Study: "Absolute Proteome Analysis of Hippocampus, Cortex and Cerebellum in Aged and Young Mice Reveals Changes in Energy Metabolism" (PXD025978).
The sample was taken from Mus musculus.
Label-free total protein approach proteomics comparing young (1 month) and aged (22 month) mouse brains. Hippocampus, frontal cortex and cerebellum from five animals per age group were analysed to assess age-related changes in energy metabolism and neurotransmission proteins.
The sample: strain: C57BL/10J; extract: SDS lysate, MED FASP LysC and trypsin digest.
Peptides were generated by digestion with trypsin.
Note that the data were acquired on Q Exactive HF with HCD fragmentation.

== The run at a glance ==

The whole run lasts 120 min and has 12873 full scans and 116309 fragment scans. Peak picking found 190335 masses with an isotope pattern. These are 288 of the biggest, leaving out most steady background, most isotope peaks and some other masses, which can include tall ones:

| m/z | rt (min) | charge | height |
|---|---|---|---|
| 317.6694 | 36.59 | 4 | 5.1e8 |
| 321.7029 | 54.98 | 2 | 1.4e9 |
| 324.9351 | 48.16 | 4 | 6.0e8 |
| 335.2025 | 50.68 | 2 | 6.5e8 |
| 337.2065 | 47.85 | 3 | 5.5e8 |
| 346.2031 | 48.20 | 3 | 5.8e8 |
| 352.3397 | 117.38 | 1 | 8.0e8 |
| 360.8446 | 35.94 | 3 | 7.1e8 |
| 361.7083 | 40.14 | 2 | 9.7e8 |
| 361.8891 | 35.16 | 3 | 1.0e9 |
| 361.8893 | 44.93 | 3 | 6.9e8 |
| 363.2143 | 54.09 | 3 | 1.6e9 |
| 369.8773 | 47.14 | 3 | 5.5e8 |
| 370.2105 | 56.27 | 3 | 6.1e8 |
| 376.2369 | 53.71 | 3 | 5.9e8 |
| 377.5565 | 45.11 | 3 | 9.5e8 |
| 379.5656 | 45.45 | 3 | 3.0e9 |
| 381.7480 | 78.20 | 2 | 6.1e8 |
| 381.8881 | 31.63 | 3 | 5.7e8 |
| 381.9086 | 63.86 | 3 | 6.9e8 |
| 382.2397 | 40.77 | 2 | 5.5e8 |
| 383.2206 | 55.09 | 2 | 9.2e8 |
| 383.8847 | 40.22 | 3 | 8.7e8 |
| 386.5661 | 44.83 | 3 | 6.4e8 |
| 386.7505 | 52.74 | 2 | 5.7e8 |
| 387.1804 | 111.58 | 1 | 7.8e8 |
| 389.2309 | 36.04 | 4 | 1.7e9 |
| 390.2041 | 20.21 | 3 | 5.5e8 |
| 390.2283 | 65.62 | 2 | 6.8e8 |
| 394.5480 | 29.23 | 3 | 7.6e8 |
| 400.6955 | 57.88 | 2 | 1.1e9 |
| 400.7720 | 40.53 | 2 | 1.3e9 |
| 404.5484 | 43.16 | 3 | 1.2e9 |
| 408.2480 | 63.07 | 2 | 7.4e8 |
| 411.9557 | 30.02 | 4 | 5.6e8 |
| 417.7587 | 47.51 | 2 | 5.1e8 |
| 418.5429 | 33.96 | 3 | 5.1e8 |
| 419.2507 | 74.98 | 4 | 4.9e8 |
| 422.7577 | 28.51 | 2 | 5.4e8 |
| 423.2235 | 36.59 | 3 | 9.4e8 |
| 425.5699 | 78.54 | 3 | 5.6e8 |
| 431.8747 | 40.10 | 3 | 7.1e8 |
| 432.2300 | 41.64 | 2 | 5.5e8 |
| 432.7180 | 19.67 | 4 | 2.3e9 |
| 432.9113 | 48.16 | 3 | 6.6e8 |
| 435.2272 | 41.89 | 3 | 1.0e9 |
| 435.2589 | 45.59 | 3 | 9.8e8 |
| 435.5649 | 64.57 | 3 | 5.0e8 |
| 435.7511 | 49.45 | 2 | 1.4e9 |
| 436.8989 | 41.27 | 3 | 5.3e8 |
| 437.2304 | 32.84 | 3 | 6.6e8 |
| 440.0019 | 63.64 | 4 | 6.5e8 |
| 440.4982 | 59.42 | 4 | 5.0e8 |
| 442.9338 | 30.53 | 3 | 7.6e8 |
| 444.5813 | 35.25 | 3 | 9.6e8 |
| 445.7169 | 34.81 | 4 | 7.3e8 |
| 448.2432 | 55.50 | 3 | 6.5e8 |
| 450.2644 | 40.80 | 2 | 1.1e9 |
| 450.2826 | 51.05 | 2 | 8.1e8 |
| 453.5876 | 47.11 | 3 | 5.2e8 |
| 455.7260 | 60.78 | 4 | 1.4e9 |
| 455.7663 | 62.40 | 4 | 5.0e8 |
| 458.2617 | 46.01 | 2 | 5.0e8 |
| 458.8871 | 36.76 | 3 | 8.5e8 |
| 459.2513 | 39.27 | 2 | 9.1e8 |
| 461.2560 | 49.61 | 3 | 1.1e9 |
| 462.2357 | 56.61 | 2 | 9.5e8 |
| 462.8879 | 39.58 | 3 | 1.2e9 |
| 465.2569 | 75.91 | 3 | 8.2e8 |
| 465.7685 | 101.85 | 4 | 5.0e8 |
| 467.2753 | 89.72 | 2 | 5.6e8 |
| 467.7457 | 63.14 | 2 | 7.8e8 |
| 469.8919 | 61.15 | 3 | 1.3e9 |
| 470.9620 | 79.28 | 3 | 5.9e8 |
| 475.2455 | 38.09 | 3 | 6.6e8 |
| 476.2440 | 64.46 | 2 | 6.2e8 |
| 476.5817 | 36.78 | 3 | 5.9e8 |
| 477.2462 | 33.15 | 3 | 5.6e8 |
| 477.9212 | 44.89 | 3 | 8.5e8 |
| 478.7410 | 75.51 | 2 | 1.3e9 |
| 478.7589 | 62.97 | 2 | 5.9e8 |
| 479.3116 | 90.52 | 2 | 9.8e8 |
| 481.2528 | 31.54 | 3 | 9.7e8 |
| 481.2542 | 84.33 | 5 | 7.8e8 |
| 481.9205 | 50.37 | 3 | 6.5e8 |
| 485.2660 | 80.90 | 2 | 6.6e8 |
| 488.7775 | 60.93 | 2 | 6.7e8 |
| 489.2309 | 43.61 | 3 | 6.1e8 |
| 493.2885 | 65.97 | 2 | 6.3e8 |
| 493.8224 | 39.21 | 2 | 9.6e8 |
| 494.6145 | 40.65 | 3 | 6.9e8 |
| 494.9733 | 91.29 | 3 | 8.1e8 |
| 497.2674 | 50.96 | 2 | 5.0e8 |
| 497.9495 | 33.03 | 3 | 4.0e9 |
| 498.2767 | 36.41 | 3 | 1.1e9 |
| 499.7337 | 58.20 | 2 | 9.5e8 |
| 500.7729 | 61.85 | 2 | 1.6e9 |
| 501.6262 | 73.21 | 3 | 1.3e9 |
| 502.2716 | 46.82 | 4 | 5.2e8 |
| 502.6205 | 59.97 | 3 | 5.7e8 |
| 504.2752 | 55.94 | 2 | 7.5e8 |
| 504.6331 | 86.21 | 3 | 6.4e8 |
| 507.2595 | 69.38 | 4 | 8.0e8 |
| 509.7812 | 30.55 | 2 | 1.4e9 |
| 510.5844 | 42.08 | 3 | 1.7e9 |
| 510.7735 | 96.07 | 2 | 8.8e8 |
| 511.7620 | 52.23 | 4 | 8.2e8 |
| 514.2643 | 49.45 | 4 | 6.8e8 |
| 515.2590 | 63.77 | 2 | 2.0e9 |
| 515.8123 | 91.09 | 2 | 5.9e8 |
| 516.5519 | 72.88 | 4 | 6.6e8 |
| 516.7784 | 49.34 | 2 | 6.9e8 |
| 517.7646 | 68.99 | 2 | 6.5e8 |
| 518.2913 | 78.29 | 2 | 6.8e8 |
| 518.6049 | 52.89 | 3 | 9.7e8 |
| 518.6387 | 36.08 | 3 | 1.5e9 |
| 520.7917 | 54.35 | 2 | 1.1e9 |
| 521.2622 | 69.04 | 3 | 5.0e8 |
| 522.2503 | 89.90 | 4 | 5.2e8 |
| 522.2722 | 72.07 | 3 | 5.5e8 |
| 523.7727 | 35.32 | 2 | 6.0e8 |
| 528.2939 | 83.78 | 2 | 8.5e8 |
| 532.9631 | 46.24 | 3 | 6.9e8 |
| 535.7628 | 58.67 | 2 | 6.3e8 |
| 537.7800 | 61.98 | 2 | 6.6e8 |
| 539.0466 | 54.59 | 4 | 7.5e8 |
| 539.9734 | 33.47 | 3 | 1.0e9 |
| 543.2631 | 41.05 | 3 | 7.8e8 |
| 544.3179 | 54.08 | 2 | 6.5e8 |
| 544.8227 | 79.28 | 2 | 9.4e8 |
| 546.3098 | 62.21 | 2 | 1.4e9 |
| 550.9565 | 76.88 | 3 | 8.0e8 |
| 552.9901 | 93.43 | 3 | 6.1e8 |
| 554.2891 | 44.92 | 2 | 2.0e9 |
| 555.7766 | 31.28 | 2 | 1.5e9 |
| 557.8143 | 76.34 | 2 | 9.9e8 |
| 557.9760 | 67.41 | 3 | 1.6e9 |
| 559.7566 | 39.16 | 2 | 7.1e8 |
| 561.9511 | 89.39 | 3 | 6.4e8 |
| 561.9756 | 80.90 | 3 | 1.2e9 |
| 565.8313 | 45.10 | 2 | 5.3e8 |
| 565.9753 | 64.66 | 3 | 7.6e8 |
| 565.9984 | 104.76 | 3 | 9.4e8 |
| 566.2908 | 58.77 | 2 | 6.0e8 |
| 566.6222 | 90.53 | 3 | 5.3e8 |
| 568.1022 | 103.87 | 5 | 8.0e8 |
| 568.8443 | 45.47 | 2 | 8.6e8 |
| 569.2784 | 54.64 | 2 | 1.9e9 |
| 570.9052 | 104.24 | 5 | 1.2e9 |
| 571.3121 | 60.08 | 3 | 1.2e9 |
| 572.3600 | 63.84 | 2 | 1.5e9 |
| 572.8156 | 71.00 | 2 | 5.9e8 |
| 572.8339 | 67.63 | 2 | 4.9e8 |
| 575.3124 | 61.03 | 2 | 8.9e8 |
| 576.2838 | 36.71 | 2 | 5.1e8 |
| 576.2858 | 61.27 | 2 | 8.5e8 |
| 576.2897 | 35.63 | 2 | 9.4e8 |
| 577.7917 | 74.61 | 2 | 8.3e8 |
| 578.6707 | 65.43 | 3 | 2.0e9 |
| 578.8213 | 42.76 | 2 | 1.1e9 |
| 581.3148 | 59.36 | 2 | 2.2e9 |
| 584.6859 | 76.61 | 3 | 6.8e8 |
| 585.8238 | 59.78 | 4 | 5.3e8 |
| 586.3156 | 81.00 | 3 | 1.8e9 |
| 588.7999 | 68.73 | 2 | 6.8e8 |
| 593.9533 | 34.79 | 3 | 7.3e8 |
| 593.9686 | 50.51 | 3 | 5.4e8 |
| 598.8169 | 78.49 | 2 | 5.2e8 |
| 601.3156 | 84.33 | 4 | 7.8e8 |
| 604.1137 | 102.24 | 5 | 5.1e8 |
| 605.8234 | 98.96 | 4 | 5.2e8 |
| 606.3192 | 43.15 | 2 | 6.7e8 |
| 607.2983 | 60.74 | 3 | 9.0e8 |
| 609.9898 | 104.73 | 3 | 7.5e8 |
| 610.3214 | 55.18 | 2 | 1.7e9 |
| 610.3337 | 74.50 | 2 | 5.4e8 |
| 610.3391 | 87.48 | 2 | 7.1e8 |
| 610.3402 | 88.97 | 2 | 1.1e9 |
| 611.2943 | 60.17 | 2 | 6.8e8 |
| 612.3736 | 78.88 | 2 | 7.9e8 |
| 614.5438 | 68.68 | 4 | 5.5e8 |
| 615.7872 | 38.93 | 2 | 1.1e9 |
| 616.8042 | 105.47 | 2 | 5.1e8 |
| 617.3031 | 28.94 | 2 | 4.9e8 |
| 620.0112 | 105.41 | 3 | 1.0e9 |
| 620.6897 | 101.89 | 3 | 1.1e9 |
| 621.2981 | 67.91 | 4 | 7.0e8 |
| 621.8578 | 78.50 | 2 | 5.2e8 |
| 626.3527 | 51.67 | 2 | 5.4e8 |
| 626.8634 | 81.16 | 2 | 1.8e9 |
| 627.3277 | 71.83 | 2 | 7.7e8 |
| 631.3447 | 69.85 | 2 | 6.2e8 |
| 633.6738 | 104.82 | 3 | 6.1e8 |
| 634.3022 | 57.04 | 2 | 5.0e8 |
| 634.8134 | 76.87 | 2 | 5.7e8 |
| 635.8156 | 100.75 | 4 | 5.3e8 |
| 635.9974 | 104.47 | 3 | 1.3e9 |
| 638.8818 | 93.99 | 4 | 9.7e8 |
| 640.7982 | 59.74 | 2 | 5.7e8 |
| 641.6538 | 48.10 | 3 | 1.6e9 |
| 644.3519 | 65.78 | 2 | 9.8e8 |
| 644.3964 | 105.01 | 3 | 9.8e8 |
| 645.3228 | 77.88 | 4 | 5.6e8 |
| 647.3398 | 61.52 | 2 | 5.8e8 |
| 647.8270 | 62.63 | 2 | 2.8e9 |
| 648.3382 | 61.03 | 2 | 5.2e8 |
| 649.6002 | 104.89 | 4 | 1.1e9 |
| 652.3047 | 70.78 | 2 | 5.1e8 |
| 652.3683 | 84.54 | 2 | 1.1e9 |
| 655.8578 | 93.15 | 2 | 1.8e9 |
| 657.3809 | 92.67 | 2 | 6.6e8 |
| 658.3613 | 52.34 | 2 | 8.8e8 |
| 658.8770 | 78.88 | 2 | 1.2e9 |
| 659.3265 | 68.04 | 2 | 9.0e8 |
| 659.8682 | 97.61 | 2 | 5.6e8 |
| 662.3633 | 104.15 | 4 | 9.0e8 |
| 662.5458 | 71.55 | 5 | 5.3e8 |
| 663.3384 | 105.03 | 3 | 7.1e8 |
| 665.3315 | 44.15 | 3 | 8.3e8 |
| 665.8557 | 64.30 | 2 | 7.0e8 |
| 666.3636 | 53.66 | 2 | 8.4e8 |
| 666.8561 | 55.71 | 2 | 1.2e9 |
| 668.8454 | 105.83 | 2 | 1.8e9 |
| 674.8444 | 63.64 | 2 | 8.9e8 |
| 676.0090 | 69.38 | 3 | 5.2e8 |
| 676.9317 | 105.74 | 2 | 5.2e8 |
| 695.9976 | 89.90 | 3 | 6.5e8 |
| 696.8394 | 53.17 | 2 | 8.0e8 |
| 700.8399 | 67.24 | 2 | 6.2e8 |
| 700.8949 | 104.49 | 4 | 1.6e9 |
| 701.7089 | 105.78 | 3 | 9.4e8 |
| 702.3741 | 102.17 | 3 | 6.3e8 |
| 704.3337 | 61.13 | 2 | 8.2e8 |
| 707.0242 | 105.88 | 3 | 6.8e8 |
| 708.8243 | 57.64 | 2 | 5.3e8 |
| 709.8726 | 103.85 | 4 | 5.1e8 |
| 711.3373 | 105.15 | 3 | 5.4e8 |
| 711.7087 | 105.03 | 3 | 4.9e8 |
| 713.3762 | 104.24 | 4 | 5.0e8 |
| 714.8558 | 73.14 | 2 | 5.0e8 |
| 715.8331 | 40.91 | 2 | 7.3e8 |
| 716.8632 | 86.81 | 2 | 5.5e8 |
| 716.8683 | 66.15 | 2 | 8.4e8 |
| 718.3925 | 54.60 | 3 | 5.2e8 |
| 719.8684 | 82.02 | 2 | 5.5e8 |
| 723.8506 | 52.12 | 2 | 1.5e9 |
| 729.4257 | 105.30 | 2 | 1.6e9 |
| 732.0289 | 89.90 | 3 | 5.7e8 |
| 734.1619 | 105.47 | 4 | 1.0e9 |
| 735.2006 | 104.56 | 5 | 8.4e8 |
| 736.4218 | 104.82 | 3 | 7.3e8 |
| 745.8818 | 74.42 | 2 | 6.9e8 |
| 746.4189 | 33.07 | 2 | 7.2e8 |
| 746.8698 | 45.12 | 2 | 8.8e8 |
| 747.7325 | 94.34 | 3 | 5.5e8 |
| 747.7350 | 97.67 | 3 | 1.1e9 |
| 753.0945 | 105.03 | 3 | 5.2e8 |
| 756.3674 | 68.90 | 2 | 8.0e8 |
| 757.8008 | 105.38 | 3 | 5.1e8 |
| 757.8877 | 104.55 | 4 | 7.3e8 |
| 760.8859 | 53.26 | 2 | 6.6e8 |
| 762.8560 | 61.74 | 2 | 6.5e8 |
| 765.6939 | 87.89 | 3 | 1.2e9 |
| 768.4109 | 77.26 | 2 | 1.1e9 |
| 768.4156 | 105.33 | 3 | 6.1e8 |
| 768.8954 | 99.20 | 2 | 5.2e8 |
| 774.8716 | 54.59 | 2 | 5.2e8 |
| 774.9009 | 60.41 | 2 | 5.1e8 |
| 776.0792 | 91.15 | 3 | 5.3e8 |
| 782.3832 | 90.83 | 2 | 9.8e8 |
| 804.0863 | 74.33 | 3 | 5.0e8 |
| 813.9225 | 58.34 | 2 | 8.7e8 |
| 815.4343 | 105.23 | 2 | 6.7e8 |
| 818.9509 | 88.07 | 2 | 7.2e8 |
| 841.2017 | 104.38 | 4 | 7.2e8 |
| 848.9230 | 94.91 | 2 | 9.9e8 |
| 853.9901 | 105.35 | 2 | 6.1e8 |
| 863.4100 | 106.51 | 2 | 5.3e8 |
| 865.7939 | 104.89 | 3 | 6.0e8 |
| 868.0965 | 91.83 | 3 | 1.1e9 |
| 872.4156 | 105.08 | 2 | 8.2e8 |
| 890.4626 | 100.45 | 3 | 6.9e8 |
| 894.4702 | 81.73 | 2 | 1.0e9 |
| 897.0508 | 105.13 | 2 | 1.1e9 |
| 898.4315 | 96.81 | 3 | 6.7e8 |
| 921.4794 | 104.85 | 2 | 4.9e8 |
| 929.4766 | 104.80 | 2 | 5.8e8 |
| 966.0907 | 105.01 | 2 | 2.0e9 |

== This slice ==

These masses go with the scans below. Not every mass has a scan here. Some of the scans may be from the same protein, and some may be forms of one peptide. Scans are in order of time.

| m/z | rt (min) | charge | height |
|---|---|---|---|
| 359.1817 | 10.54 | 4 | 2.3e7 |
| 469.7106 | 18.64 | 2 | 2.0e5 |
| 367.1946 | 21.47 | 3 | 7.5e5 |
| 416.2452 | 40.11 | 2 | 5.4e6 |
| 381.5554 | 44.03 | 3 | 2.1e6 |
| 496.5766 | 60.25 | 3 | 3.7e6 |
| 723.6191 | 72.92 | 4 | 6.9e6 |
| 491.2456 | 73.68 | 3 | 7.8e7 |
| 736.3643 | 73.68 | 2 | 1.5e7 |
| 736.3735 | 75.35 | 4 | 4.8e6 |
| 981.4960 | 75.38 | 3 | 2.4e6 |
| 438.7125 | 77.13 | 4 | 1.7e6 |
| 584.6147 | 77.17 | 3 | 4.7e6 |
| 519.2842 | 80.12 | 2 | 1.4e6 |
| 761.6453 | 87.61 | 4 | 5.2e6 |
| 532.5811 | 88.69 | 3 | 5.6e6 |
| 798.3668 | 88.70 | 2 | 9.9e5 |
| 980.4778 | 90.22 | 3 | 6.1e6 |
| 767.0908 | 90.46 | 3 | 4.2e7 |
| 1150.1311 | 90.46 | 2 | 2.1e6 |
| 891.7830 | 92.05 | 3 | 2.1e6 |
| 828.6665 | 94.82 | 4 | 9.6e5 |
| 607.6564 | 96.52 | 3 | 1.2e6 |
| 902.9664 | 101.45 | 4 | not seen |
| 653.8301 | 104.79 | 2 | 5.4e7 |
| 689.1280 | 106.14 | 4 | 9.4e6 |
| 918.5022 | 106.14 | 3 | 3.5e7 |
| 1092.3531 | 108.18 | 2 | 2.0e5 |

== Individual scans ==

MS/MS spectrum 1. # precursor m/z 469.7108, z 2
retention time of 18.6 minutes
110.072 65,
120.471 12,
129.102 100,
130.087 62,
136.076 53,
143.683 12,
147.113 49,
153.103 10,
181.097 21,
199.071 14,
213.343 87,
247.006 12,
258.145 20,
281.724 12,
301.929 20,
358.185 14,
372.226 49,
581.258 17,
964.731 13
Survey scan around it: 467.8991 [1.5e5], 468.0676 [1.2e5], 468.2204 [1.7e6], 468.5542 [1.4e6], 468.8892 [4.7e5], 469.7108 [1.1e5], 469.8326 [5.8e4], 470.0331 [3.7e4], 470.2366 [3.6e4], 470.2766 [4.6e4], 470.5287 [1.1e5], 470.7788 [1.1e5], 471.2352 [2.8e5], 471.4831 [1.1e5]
Best candidate: no peptide assigned

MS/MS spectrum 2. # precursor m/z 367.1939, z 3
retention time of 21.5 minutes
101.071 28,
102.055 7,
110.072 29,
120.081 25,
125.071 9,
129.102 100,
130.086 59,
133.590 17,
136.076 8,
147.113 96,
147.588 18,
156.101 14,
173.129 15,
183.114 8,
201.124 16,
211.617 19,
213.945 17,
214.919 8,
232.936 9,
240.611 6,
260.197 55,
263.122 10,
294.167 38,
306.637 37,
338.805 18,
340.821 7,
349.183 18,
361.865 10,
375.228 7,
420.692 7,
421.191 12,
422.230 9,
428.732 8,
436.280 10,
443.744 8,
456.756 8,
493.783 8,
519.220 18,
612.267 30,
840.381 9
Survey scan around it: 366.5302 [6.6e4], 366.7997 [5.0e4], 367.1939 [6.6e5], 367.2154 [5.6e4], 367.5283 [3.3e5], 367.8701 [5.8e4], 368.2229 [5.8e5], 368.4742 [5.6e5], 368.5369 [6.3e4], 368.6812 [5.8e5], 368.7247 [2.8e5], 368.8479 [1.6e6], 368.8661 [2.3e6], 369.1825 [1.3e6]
Best candidate: RHQCSIDLK (confident)
Peak annotations: y1 +K (147.11); y2 +L (260.20); y3 +D (375.23); b2 +RH (294.17); b2++ (147.59); b3 +Q (422.23); b3++ (211.62); b4++ +C (263.12); b5 +S (612.27); b5++ (306.64); b7 +ID (840.38); b7++ (420.69); y1-H2O (129.10); y1-NH3 (130.09); internal SI-CO (173.13); internal SI-H2O (183.11); internal SI (201.12); imm. Q (101.07); imm. H (110.07)

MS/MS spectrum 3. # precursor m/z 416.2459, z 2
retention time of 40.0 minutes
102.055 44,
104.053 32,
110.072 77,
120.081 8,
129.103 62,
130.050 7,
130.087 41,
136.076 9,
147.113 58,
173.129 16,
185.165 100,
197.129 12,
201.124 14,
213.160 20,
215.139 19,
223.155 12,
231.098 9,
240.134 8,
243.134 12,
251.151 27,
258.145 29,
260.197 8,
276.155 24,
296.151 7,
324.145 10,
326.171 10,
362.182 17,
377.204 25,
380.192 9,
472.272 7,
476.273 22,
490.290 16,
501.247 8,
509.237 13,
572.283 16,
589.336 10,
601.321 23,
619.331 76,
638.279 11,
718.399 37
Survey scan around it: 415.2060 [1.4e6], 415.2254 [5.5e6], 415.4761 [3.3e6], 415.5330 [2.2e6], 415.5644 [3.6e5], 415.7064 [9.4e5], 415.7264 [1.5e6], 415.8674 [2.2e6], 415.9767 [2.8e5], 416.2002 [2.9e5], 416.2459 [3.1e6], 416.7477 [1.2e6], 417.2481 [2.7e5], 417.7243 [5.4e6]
Best candidate: no reliable match

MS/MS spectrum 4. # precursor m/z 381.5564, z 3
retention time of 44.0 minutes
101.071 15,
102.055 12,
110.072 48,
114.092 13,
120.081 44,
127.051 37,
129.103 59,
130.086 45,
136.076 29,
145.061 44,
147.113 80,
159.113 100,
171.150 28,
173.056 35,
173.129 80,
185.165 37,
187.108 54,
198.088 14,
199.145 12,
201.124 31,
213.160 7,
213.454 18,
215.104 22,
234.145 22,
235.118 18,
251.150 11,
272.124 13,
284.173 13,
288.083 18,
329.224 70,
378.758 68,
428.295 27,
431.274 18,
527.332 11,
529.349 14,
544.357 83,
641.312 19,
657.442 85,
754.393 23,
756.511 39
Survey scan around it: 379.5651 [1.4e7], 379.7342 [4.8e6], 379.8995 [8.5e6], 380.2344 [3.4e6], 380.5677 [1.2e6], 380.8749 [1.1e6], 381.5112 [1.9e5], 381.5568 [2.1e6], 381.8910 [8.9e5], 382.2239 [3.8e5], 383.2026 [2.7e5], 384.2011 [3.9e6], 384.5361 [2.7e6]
Best candidate: DGDVVILRQK (confident)
Peak annotations: y1 +K (147.11); y3 +RQ (431.27); y4 +L (544.36); y5 +I (657.44); y5++ (329.22); y6 +V (756.51); y6++ (378.76); y7++ +V (428.30); b2 +DG (173.06); b3 +D (288.08); y1-H2O (129.10); y1-NH3 (130.09); y4-NH3 (527.33); a2 (145.06); internal VV-CO (171.15); internal VI-CO (185.17); internal DV-CO (187.11); internal VV (199.15); internal VI (213.16); internal DV (215.10); internal GDV (272.12); imm. Q (101.07)

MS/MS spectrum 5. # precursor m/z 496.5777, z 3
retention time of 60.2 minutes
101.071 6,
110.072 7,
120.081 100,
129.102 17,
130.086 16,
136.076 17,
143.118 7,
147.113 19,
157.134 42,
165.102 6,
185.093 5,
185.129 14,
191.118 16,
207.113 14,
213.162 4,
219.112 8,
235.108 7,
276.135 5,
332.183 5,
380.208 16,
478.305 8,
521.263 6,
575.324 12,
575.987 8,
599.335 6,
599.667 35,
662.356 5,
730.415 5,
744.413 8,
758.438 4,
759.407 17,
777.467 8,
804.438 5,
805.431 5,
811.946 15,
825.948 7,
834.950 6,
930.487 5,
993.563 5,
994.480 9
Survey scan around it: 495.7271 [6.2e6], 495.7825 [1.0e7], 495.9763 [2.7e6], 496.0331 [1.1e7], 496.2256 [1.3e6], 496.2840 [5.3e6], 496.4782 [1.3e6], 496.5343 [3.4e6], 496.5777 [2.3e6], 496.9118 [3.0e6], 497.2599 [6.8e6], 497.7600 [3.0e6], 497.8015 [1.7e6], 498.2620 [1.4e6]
Best candidate: FAFQAEVNRMM[+15.9949]K (tentative) or FAFQAEVNRM[+15.9949]MK (tentative)
Peak annotations under the best match: y1 +K (147.11); y8 (994.48); b2 +FA (219.11); y1-H2O (129.10); y1-NH3 (130.09); y8-CH4SO (930.49); a2 (191.12); imm. Q (101.07); imm. F (120.08)

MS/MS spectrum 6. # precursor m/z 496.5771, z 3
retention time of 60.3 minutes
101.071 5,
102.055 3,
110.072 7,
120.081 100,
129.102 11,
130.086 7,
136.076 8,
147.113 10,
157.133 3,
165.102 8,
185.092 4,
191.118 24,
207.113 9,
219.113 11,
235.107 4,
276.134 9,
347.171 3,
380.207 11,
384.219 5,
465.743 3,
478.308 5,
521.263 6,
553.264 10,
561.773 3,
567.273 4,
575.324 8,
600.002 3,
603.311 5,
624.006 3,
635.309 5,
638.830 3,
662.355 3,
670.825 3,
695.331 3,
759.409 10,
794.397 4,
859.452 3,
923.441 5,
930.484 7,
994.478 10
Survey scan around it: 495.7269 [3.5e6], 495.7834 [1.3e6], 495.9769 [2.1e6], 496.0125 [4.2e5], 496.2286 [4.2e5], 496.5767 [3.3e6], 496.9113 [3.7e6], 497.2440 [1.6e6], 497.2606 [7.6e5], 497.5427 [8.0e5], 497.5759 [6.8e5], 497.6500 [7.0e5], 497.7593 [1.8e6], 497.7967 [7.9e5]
Best candidate: FAFQAEVNRMM[+15.9949]K (tentative) or FAFQAEVNRM[+15.9949]MK (tentative)
Peak annotations under the best match: y1 +K (147.11); y5 (695.33); y6 +V (794.40); y7 +E (923.44); y8 +A (994.48); y9++ +Q (561.77); y10++ +F (635.31); y11++ +A (670.83); b2 +FA (219.11); y1-H2O (129.10); y1-NH3 (130.09); y8-CH4SO (930.48); y9-NH3++ (553.26); y10-CH4SO++ (603.31); y11-CH4SO++ (638.83); a2 (191.12); internal FQ (276.13); internal AFQ (347.17); imm. Q (101.07); imm. E (102.06); imm. F (120.08)

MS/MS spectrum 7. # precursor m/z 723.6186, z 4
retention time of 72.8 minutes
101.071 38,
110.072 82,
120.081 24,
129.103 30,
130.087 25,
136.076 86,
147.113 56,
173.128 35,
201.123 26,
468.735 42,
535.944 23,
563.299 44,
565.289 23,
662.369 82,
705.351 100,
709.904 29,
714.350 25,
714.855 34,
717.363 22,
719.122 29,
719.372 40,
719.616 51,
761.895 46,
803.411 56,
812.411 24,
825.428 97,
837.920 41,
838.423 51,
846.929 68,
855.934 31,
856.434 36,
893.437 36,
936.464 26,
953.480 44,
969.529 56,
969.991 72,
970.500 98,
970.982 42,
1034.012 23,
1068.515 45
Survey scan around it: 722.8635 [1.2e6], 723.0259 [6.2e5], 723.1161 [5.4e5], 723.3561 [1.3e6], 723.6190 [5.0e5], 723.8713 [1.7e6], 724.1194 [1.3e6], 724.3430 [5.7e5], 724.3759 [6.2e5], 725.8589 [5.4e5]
Best candidate: LLRFQSSHHSTDITSLDQYVERMK (confident)
Peak annotations: y1 +K (147.11); y4 +ERM (563.30); y5 +V (662.37); y6 +Y (825.43); y7 +Q (953.48); y8 +D (1068.52); y15++ (893.44); b8 (969.53); b12++ (705.35); b13++ +I (761.90); b14++ +T (812.41); b15++ +S (855.93); b17++ +LD (969.99); b18++ +Q (1034.01); y1-H2O (129.10); y1-NH3 (130.09); y7-NH3 (936.46); y7-NH3++ (468.74); b14-H2O++ (803.41); b15-H2O++ (846.93); precursor-H2O++++ (719.12); precursor-NH3++++ (719.37); internal SL-CO (173.13); internal SL (201.12); imm. Q (101.07); imm. H (110.07); imm. F (120.08); imm. Y (136.08); b15++ isotope (856.43); b17++ isotope (970.50)

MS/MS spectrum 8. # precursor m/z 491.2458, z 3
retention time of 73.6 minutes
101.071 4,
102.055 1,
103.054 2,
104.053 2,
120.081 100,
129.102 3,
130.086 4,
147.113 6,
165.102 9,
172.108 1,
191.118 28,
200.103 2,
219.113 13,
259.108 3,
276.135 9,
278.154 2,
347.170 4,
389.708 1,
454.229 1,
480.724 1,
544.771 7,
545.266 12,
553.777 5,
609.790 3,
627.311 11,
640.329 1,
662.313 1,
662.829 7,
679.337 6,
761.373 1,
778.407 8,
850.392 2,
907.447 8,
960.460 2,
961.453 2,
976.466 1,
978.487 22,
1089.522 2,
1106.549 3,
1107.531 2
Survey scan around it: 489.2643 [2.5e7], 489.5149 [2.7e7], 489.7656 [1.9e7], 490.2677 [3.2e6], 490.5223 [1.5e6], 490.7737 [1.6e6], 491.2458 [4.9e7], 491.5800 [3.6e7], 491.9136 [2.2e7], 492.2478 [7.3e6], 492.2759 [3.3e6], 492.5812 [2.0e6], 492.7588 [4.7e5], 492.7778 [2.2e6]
Best candidate: FAFQAEVNRMMK (confident)
Peak annotations: y1 +K (147.11); y2 +M (278.15); y5 +NRM (679.34); y6 +V (778.41); y6++ (389.71); y7++ +E (454.23); y8 +A (978.49); y9 +Q (1106.55); y9++ (553.78); y10++ +F (627.31); y11++ +A (662.83); b2 +FA (219.11); y1-H2O (129.10); y1-NH3 (130.09); y5-NH3 (662.31); y8-NH3 (961.45); y9-NH3 (1089.52); y9-H2O++ (544.77); y9-NH3++ (545.27); a2 (191.12); internal QA-CO (172.11); internal QA (200.10); internal FQ (276.14); internal AFQ (347.17); imm. Q (101.07); imm. E (102.06); imm. M (104.05); imm. F (120.08)

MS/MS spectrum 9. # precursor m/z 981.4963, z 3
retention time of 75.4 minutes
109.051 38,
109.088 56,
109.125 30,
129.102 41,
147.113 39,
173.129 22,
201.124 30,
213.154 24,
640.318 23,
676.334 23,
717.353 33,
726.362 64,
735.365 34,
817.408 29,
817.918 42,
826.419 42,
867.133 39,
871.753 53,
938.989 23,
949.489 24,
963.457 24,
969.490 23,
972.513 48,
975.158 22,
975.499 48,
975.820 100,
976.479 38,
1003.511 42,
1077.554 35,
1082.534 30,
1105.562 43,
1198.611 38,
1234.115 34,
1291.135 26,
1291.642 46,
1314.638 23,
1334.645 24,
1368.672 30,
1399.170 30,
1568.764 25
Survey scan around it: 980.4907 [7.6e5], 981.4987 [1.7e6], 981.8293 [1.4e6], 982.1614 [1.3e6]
Best candidate: ASRPIANPNPGFRQQLEEFGWANSQK (fairly confident)
Peak annotations: y1 +K (147.11); y23++ (1314.64); b15++ (817.92); b17++ +LE (938.99); b18++ +E (1003.51); b20++ +FG (1105.56); b21++ +W (1198.61); b22++ +A (1234.12); b23++ +N (1291.14); b24++ +S (1334.65); y1-H2O (129.10); precursor-H2O+++ (975.50); precursor-NH3+++ (975.82); b23++ isotope (1291.64)

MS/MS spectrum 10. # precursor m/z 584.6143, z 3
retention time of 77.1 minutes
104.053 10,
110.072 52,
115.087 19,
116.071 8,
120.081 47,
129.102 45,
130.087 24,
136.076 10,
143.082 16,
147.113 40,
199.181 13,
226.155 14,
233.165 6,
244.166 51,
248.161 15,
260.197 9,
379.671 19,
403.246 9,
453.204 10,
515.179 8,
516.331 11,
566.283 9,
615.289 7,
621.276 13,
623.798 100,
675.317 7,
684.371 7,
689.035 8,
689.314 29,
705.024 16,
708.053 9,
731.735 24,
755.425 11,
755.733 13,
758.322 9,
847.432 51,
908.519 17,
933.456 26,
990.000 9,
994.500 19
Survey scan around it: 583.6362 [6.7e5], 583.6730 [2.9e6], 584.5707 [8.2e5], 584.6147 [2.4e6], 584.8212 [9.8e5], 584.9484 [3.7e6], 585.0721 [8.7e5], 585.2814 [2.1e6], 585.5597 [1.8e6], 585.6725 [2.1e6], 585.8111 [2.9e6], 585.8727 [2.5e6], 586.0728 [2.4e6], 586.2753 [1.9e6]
Best candidate: RVFITDDFHDMMPK (confident)
Peak annotations: y1 +K (147.11); y2 +P (244.17); y5 +DMM (621.28); y6++ +H (379.67); y7++ +F (453.20); b3 +RVF (403.25); b4 +I (516.33); b7 +TDD (847.43); b8 +F (994.50); b9++ +H (566.28); b10++ +D (623.80); b11++ +M (689.31); y1-H2O (129.10); y1-NH3 (130.09); y2-H2O (226.16); b10-NH3++ (615.29); internal HDMM (515.18); imm. M (104.05); imm. H (110.07); imm. F (120.08)

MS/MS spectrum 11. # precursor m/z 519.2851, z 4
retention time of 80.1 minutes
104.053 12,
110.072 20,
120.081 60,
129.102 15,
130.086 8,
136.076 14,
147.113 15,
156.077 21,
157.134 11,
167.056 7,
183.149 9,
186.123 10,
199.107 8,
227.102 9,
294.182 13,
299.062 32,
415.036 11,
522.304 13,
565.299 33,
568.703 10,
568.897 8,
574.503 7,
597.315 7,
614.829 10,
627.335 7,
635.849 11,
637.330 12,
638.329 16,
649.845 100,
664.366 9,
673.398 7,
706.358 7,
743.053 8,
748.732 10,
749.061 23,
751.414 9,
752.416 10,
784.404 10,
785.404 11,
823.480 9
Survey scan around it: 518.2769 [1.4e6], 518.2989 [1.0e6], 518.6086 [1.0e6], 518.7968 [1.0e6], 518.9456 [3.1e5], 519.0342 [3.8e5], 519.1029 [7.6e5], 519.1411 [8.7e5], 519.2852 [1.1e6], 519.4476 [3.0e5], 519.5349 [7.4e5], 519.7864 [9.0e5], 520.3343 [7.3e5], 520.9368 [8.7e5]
Best candidate: RLDATALERASNPLAAEFK as its M+1 isotope (tentative)
Peak annotations: y1 +K (147.11); y2 +F (294.18); y5 +AAE (565.30); b12++ (649.85); y1-H2O (129.10); y1-NH3 (130.09); imm. F (120.08)

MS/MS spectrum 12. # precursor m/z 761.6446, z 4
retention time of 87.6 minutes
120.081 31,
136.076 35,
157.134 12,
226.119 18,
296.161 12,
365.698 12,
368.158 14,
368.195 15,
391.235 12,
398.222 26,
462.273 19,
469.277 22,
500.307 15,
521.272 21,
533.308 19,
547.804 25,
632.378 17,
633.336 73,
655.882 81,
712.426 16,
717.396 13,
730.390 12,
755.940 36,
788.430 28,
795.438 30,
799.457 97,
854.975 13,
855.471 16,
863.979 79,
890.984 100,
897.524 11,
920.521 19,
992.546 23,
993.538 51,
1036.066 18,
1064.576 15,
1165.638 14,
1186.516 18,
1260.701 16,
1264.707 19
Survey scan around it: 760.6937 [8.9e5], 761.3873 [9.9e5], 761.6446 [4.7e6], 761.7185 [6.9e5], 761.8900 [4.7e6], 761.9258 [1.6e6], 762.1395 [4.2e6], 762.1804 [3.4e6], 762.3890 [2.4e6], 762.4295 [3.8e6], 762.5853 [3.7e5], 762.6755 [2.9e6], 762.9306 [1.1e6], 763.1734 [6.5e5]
Best candidate: YGFLGGSQYSGSLESSIPVDVARQRELK (fairly confident)
Peak annotations: y8++ (500.31); y11++ +PVD (655.88); y12++ +I (712.43); y13++ +S (755.94); y14++ +S (799.46); y14+++ (533.31); y15++ +E (863.98); y16++ +L (920.52); y18++ +GS (992.55); y19++ +S (1036.07); b3 +YGF (368.16); y15-H2O++ (854.98); y15-NH3++ (855.47); b12-H2O (1186.52); imm. F (120.08); imm. Y (136.08)

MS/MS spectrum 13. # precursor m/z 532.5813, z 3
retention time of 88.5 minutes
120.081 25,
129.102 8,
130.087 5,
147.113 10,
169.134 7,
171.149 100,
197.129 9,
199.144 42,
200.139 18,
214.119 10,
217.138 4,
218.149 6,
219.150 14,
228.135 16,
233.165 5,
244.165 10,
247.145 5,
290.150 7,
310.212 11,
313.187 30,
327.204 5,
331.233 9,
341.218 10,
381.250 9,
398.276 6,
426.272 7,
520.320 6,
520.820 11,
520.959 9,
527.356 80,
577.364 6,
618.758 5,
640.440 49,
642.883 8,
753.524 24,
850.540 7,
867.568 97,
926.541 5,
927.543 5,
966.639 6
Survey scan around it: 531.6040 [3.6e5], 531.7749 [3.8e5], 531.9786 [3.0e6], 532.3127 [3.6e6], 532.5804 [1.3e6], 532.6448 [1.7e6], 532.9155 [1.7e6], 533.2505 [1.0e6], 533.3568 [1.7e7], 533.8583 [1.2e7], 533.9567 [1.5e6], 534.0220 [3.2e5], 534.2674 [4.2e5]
Against scan 10, the neutral mass is about 156.10 Da lighter. Shared peaks include scan 10's y1 and y2. Moved by the same mass: that scan's b3 to 247.15 (b2 here).
Best candidate: VFITDDFHDMMPK (fairly confident)
Peak annotations: y1 +K (147.11); y2 +P (244.17); y10++ (618.76); b2 +VF (247.15); y1-H2O (129.10); y1-NH3 (130.09); a2 (219.15); imm. F (120.08)
Another precursor seems to contribute: VVNIIPVIAK [z=2] - b2 (199.14); y2 (218.15); b3 (313.19); y3 (331.23); b4 (426.27); y5 (527.36); y6 (640.44); y7 (753.52); y8 (867.57); y9 (966.64)

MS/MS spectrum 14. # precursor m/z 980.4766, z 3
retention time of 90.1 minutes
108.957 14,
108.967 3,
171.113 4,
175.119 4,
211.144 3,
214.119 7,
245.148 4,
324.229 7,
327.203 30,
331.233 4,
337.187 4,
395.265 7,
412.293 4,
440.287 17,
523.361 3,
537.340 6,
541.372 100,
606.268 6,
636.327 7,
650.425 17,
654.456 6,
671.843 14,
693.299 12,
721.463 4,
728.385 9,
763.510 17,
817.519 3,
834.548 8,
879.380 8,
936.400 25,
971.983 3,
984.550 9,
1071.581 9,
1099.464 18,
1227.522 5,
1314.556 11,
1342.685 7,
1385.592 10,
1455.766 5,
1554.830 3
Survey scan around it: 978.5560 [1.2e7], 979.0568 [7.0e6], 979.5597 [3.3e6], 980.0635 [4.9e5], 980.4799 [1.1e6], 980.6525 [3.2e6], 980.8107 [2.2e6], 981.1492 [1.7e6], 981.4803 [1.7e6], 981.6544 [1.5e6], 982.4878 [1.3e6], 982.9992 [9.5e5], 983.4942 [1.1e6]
Best candidate: AVVSQRLTESPCALVASQYGWSGNMER (confident)
Peak annotations: y1 +R (175.12); y5 (606.27); y6 +S (693.30); y7 +W (879.38); y8 +G (936.40); y9 +Y (1099.46); y10 +Q (1227.52); y11 +S (1314.56); y12 +A (1385.59); b2 +AV (171.11); b9 (984.55); b10 +S (1071.58); b12++ +PC (636.33); b13 +A (1342.69); b13++ (671.84); b14 +L (1455.77); b14++ (728.39); b15 +V (1554.83)

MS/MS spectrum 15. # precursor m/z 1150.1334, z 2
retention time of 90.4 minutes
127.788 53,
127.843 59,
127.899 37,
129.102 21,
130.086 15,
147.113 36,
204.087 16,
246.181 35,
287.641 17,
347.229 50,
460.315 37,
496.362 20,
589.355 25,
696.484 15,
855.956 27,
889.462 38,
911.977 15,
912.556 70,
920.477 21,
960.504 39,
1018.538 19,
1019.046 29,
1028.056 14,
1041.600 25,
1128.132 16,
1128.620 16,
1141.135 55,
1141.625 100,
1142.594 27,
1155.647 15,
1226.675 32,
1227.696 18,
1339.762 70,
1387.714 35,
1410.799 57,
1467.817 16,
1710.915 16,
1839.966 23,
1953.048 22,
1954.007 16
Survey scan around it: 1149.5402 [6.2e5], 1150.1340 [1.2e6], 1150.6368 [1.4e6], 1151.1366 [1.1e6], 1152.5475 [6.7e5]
Best candidate: IRLISLTDENALAGNEELTVK (confident)
Peak annotations: y1 +K (147.11); y2 +V (246.18); y3 +T (347.23); y4 +L (460.32); y5 +E (589.36); y8 +GNE (889.46); y9 +A (960.50); y13 (1387.71); b4 (496.36); b6 +SL (696.48); b8 +TD (912.56); b9 +E (1041.60); b10 +N (1155.65); b11 +A (1226.68); b12 +L (1339.76); b13 +A (1410.80); b14 +G (1467.82); b16 +NE (1710.92); b16++ (855.96); b17 +E (1839.97); b17++ (920.48); b18 +L (1953.05); y1-H2O (129.10); y1-NH3 (130.09); b17-NH3++ (911.98); b19-H2O++ (1018.54); b19-NH3++ (1019.05); precursor-H2O++ (1141.14); precursor-NH3++ (1141.63)

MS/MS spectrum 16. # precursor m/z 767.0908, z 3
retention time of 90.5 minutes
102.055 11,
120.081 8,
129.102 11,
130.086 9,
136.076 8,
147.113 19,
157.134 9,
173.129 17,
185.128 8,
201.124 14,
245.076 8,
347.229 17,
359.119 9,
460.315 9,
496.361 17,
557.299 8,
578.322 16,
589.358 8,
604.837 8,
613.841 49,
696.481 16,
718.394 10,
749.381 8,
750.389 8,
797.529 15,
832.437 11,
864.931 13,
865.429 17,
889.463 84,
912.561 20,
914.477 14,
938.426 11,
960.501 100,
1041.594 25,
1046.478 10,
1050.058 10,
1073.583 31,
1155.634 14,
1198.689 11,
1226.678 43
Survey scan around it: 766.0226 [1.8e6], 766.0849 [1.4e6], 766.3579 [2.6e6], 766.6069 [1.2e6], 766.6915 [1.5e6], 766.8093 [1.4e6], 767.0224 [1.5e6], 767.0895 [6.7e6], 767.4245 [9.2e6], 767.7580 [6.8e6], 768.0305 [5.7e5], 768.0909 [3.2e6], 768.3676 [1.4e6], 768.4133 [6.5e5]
The same neutral mass as scan 15, at another charge and at about the same time. The peaks in common include scan 15's b10, b11, y1, y3, y4, y5, y8 and y9.
Best candidate: IRLISLTDENALAGNEELTVK (confident)
Peak annotations: y1 +K (147.11); y3 +TV (347.23); y4 +L (460.32); y5 +E (589.36); y6 +E (718.39); y7 +N (832.44); y8 +G (889.46); y9 +A (960.50); y10 +L (1073.58); b4 (496.36); b6 +SL (696.48); b7 +T (797.53); b8 +D (912.56); b9 +E (1041.59); b10 +N (1155.63); b10++ (578.32); b11 +A (1226.68); b11++ (613.84); y1-H2O (129.10); y1-NH3 (130.09); b11-H2O++ (604.84); internal AL-CO (157.13); internal IS-CO (173.13); internal AL (185.13); internal IS (201.12); internal DE (245.08); internal DEN (359.12); imm. E (102.06)

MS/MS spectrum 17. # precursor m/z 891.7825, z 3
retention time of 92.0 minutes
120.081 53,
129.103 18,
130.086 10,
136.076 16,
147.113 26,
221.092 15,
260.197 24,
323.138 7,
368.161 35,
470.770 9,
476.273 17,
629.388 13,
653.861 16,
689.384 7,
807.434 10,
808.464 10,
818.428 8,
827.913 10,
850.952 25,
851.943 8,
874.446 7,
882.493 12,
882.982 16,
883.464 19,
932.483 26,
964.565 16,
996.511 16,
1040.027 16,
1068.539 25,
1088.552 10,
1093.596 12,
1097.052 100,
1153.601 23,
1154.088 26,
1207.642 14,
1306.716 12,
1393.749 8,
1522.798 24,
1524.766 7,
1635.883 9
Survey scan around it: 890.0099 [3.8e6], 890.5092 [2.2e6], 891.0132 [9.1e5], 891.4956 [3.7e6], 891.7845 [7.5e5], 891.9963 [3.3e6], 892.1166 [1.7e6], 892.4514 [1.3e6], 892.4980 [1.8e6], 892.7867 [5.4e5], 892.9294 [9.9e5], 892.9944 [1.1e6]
Compared with scan 12, this peptide measures about 370.22 Da lighter. Recurring here: that scan's b3. Shifted by that mass, divided by the ion's charge: that scan's y11++ to 470.77 (y8++ here), y18++ to 807.43 (y15++ here), y19++ to 850.95 (y16++ here).
Best candidate: YGFLGGSQYSGSLESSIPVDVARQR (fairly confident)
Peak annotations: y5 (629.39); y8++ +PVD (470.77); y15++ (807.43); y16++ +S (850.95); y17++ +Y (932.48); y18++ +Q (996.51); y19++ +S (1040.03); y20++ +G (1068.54); y21++ +G (1097.05); y22++ +L (1153.60); b2 +YG (221.09); b3 +F (368.16); imm. F (120.08); imm. Y (136.08)

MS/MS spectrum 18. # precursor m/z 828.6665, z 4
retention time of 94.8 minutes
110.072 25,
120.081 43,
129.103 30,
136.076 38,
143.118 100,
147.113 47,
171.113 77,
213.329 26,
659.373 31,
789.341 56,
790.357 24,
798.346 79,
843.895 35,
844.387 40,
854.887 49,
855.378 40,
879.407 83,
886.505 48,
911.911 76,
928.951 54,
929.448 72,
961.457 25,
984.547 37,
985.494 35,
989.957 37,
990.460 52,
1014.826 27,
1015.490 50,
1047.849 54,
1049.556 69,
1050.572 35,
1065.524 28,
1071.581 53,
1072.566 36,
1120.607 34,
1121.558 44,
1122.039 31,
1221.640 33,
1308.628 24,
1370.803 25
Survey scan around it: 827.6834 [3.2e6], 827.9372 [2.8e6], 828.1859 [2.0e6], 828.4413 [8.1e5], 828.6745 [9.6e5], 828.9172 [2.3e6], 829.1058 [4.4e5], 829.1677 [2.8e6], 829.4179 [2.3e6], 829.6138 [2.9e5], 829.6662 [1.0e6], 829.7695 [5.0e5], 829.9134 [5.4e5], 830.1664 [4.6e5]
Relative to scan 14, this peptide measures about 372.23 Da heavier. The peaks in common include scan 14's b2, b9 and b10. Moved by the same mass: that scan's y6 to 1065.52 (y9 here), y8 to 1308.63 (y11 here).
Best candidate: AVVSQRLTESPCALVASQYGWSGNMERIMK (fairly confident)
Peak annotations: y1 +K (147.11); y9 (1065.52); y11 +GW (1308.63); y14++ +SQY (843.90); y15++ +A (879.41); y16++ +V (928.95); y17++ +L (985.49); y27+++ (1014.83); y28+++ +V (1047.85); b2 +AV (171.11); b9 (984.55); b10 +S (1071.58); y1-H2O (129.10); y8-NH3 (961.46); a2 (143.12); imm. Y (136.08); y16++ isotope (929.45)

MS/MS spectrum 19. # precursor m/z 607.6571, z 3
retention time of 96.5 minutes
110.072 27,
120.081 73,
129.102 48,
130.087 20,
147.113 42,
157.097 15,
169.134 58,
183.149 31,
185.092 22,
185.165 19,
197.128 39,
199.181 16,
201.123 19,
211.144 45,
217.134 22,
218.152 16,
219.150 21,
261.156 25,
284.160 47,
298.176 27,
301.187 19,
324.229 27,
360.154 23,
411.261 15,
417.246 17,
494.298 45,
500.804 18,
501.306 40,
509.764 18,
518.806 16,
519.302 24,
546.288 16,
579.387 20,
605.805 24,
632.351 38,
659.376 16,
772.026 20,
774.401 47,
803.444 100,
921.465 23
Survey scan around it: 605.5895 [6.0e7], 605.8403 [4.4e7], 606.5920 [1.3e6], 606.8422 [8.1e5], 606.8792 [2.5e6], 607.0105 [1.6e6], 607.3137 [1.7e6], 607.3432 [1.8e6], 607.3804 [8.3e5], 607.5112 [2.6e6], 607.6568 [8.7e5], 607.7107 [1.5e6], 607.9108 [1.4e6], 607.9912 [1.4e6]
Best candidate: IRLFSADPFDLEAQAK (confident)
Peak annotations: y1 +K (147.11); y2 +A (218.15); y4 +AQ (417.25); y5 +E (546.29); y6 +L (659.38); y7 +D (774.40); y8 +F (921.47); y9++ +P (509.76); b7 (803.44); y1-H2O (129.10); y1-NH3 (130.09); y2-NH3 (201.12); internal DPF (360.15); imm. F (120.08)

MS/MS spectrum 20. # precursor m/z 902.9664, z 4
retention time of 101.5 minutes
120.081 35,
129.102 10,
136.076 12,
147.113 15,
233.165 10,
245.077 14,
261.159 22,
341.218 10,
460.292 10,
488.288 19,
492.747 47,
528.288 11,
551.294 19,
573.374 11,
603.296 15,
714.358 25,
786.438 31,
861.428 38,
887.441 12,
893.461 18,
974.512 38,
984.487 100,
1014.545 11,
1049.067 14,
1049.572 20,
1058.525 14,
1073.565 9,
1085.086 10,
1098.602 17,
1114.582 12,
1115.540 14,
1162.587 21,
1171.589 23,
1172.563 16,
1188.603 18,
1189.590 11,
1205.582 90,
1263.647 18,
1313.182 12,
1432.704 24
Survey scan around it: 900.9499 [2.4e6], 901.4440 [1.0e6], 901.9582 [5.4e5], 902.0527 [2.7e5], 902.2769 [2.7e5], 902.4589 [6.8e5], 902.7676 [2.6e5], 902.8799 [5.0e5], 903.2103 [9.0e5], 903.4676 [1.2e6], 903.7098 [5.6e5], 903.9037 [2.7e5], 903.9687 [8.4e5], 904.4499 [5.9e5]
Best candidate: ENADPRPAVQFSNLPRIDFSSIAVPGTSNPQQR (tentative)
Peak annotations: y4 (528.29); y8 (887.44); y9 +P (984.49); y9++ (492.75); b21++ (1171.59); b23++ +IA (1263.65); b24++ +V (1313.18); b21-H2O++ (1162.59); imm. F (120.08)
Another precursor seems to contribute: DEEDEDVLFYTFQR [z=2] - b2 (245.08); y4 (551.29); y5 (714.36); y6 (861.43); y7 (974.51)

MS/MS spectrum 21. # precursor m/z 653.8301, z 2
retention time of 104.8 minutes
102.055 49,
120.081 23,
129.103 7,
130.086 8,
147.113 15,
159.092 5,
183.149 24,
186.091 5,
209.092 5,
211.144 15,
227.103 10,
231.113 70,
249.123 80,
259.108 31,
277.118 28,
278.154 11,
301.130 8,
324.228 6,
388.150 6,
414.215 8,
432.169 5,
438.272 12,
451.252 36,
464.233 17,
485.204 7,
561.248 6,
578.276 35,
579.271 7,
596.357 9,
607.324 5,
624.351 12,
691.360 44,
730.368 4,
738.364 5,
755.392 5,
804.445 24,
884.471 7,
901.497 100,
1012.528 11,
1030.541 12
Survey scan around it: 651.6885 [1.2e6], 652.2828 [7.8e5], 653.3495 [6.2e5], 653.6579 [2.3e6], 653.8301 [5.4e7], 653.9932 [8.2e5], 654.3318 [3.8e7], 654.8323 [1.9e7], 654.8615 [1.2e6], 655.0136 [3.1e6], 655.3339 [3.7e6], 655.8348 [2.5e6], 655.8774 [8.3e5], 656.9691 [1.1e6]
Best candidate: EFEPLLNWMK (confident)
Peak annotations: y1 +K (147.11); y2 +M (278.15); y3 +W (464.23); y4 +N (578.28); y5 +L (691.36); y6 +L (804.45); y7 +P (901.50); y7++ (451.25); y8 +E (1030.54); b2 +EF (277.12); y1-H2O (129.10); y1-NH3 (130.09); y4-NH3 (561.25); y7-NH3 (884.47); y8-H2O (1012.53); b2-H2O (259.11); b3-H2O (388.15); b4-H2O (485.20); a1 (102.06); a2 (249.12); internal PL-CO (183.15); internal EP-H2O (209.09); internal PL (211.14); internal EP (227.10); internal NW (301.13); internal PLL (324.23); internal LNW (414.22); internal NWM (432.17); internal PLLN (438.27); internal PLLNW (624.35); internal PLLNWM (755.39); imm. F (120.08); imm. W (159.09)

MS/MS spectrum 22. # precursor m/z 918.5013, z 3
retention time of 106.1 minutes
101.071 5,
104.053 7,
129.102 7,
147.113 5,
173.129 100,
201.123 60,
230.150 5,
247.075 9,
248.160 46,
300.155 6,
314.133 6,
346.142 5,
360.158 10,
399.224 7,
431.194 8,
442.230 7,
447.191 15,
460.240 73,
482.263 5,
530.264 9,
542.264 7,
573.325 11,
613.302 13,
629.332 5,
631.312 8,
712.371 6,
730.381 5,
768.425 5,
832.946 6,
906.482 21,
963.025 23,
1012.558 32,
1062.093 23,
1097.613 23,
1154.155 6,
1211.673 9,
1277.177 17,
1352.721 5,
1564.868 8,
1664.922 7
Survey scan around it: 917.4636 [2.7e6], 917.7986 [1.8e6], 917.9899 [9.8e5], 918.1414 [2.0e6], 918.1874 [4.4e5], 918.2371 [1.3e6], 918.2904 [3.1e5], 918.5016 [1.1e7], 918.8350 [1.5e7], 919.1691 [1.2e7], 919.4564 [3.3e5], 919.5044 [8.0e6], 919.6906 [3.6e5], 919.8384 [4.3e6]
Best candidate: TVMDLAVVLFETATLRSGYLLPDTK (confident)
Peak annotations: y1 +K (147.11); y2 +T (248.16); y4 +PD (460.24); y5 +L (573.33); y14++ (768.43); y15++ +E (832.95); y17++ +LF (963.03); y18++ +V (1012.56); y19++ +V (1062.09); y20++ +A (1097.61); y21++ +L (1154.16); y22++ +D (1211.67); y23++ +M (1277.18); b2 +TV (201.12); b4 +MD (447.19); b6 +LA (631.31); b7 +V (730.38); y1-H2O (129.10); y2-H2O (230.15); y4-H2O (442.23); b5-H2O (542.26); b6-H2O (613.30); b7-H2O (712.37); a2 (173.13); internal MD (247.08); internal DLA (300.16); internal PDT (314.13); internal VMD (346.14); internal MDL (360.16); internal DLAV (399.22); internal MDLA (431.19); imm. M (104.05)

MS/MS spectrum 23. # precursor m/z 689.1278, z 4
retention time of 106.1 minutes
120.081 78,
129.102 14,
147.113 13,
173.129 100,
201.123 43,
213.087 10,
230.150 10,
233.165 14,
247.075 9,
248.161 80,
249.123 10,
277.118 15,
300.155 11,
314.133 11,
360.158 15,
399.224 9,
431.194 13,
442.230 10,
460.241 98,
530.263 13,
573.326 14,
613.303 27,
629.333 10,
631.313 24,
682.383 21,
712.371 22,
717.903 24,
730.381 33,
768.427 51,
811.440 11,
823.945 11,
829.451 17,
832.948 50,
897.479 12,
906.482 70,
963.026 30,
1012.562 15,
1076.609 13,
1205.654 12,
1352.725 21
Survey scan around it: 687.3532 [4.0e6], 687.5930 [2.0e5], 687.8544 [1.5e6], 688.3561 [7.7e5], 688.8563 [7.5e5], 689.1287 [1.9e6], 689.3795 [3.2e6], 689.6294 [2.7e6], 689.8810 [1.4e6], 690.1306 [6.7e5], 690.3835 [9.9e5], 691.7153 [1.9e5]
Same neutral mass as scan 22, at another charge and at about the same time. Shared peaks include that scan's y1, y2, y4, y5, y14++, y15++, y17++ and y18++.
Best candidate: TVMDLAVVLFETATLRSGYLLPDTK (confident)
Peak annotations: y1 +K (147.11); y2 +T (248.16); y4 +PD (460.24); y5 +L (573.33); y12++ (682.38); y13++ +A (717.90); y14++ +T (768.43); y15++ +E (832.95); y17++ +LF (963.03); y18++ +V (1012.56); b2 +TV (201.12); b6 (631.31); b7 +V (730.38); b8 +V (829.45); y1-H2O (129.10); y2-H2O (230.15); y4-H2O (442.23); y15-H2O++ (823.95); y16-H2O++ (897.48); b6-H2O (613.30); b7-H2O (712.37); b8-H2O (811.44); a2 (173.13); internal PD (213.09); internal MD (247.08); internal FE-CO (249.12); internal FE (277.12); internal DLA (300.16); internal PDT (314.13); internal MDL (360.16); internal DLAV (399.22); internal MDLA (431.19); imm. F (120.08)

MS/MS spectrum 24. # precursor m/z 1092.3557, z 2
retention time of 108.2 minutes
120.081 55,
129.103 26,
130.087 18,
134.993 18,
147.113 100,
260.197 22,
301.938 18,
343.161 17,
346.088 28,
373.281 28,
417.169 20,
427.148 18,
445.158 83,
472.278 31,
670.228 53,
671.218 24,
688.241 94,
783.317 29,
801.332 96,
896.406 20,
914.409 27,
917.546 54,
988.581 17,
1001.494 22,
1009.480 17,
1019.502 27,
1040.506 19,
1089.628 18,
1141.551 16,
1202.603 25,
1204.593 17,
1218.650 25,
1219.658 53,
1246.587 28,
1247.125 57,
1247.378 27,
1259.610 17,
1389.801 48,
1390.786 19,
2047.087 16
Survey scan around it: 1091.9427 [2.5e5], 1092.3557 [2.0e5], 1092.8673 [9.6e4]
Best candidate: none found

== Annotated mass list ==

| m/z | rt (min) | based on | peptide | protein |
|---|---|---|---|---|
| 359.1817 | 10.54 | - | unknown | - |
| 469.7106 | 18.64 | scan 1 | unknown | - |
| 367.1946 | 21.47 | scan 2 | RHQCSIDLK | Ddi2 (or a close relative) |
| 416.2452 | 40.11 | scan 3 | unknown | - |
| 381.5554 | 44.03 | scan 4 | DGDVVILRQK | Ddi2 |
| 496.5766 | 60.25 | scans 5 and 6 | FAFQAEVNRMM[+15.9949]K (site uncertain) | Hsp90b1 |
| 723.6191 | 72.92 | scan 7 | LLRFQSSHHSTDITSLDQYVERMK | Hsp90b1 |
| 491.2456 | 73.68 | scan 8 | FAFQAEVNRMMK | Hsp90b1 |
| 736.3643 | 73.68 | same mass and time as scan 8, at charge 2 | FAFQAEVNRMMK | Hsp90b1 |
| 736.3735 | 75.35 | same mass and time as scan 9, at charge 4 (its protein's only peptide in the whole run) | ASRPIANPNPGFRQQLEEFGWANSQK | Dusp15 (rests on one peptide) |
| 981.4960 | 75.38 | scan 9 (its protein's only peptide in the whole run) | ASRPIANPNPGFRQQLEEFGWANSQK | Dusp15 (rests on one peptide) |
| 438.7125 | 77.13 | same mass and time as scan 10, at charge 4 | RVFITDDFHDMMPK | Hsp90b1 |
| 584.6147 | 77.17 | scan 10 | RVFITDDFHDMMPK | Hsp90b1 |
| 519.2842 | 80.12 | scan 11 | RLDATALERASNPLAAEFK as its M+1 isotope (uncertain) | Arhgef11, if the peptide is right |
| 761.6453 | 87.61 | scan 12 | YGFLGGSQYSGSLESSIPVDVARQRELK | Tbc1d10b |
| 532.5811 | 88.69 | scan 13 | VFITDDFHDMMPK | Hsp90b1 |
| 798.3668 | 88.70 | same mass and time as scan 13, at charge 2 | VFITDDFHDMMPK | Hsp90b1 |
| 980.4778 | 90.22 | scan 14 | AVVSQRLTESPCALVASQYGWSGNMER | Hsp90b1 |
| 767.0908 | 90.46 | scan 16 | IRLISLTDENALAGNEELTVK | Hsp90b1 |
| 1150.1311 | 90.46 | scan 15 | IRLISLTDENALAGNEELTVK | Hsp90b1 |
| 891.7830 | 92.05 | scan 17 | YGFLGGSQYSGSLESSIPVDVARQR | Tbc1d10b |
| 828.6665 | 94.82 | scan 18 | AVVSQRLTESPCALVASQYGWSGNMERIMK | Hsp90b1 |
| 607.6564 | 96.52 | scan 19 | IRLFSADPFDLEAQAK | Ddi2 |
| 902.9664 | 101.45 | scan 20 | ENADPRPAVQFSNLPRIDFSSIAVPGTSNPQQR (uncertain) | Ddi2, if the peptide is right |
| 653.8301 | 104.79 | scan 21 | EFEPLLNWMK | Hsp90b1 |
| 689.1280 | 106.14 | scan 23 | TVMDLAVVLFETATLRSGYLLPDTK | Hsp90b1 |
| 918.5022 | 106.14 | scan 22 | TVMDLAVVLFETATLRSGYLLPDTK | Hsp90b1 |
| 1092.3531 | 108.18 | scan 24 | unknown | - |

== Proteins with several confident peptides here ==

- Scans 2, 4 and 19: 3 peptides of Protein DDI1 homolog 2 (Ddi2, A2ADY9). These scans cover residues 68-77, 190-205 and 329-337 of its 399 residues. 1 of the peptides could also come from a close relative. Scan 20 may belong here too.
- Scans 5, 6, 7, 8, 10, 13, 14, 15, 16, 18, 21, 22 and 23: 9 peptides of Endoplasmin (Hsp90b1, P08113). These scans cover residues 76-87, 115-135, 415-428, 509-532, 614-623, 634-663 and 709-733 of its 802 residues.
- Scans 12 and 17: 2 peptides of TBC1 domain family member 10B (Tbc1d10b, Q8BHL3). These scans cover residues 293-320 of its 798 residues.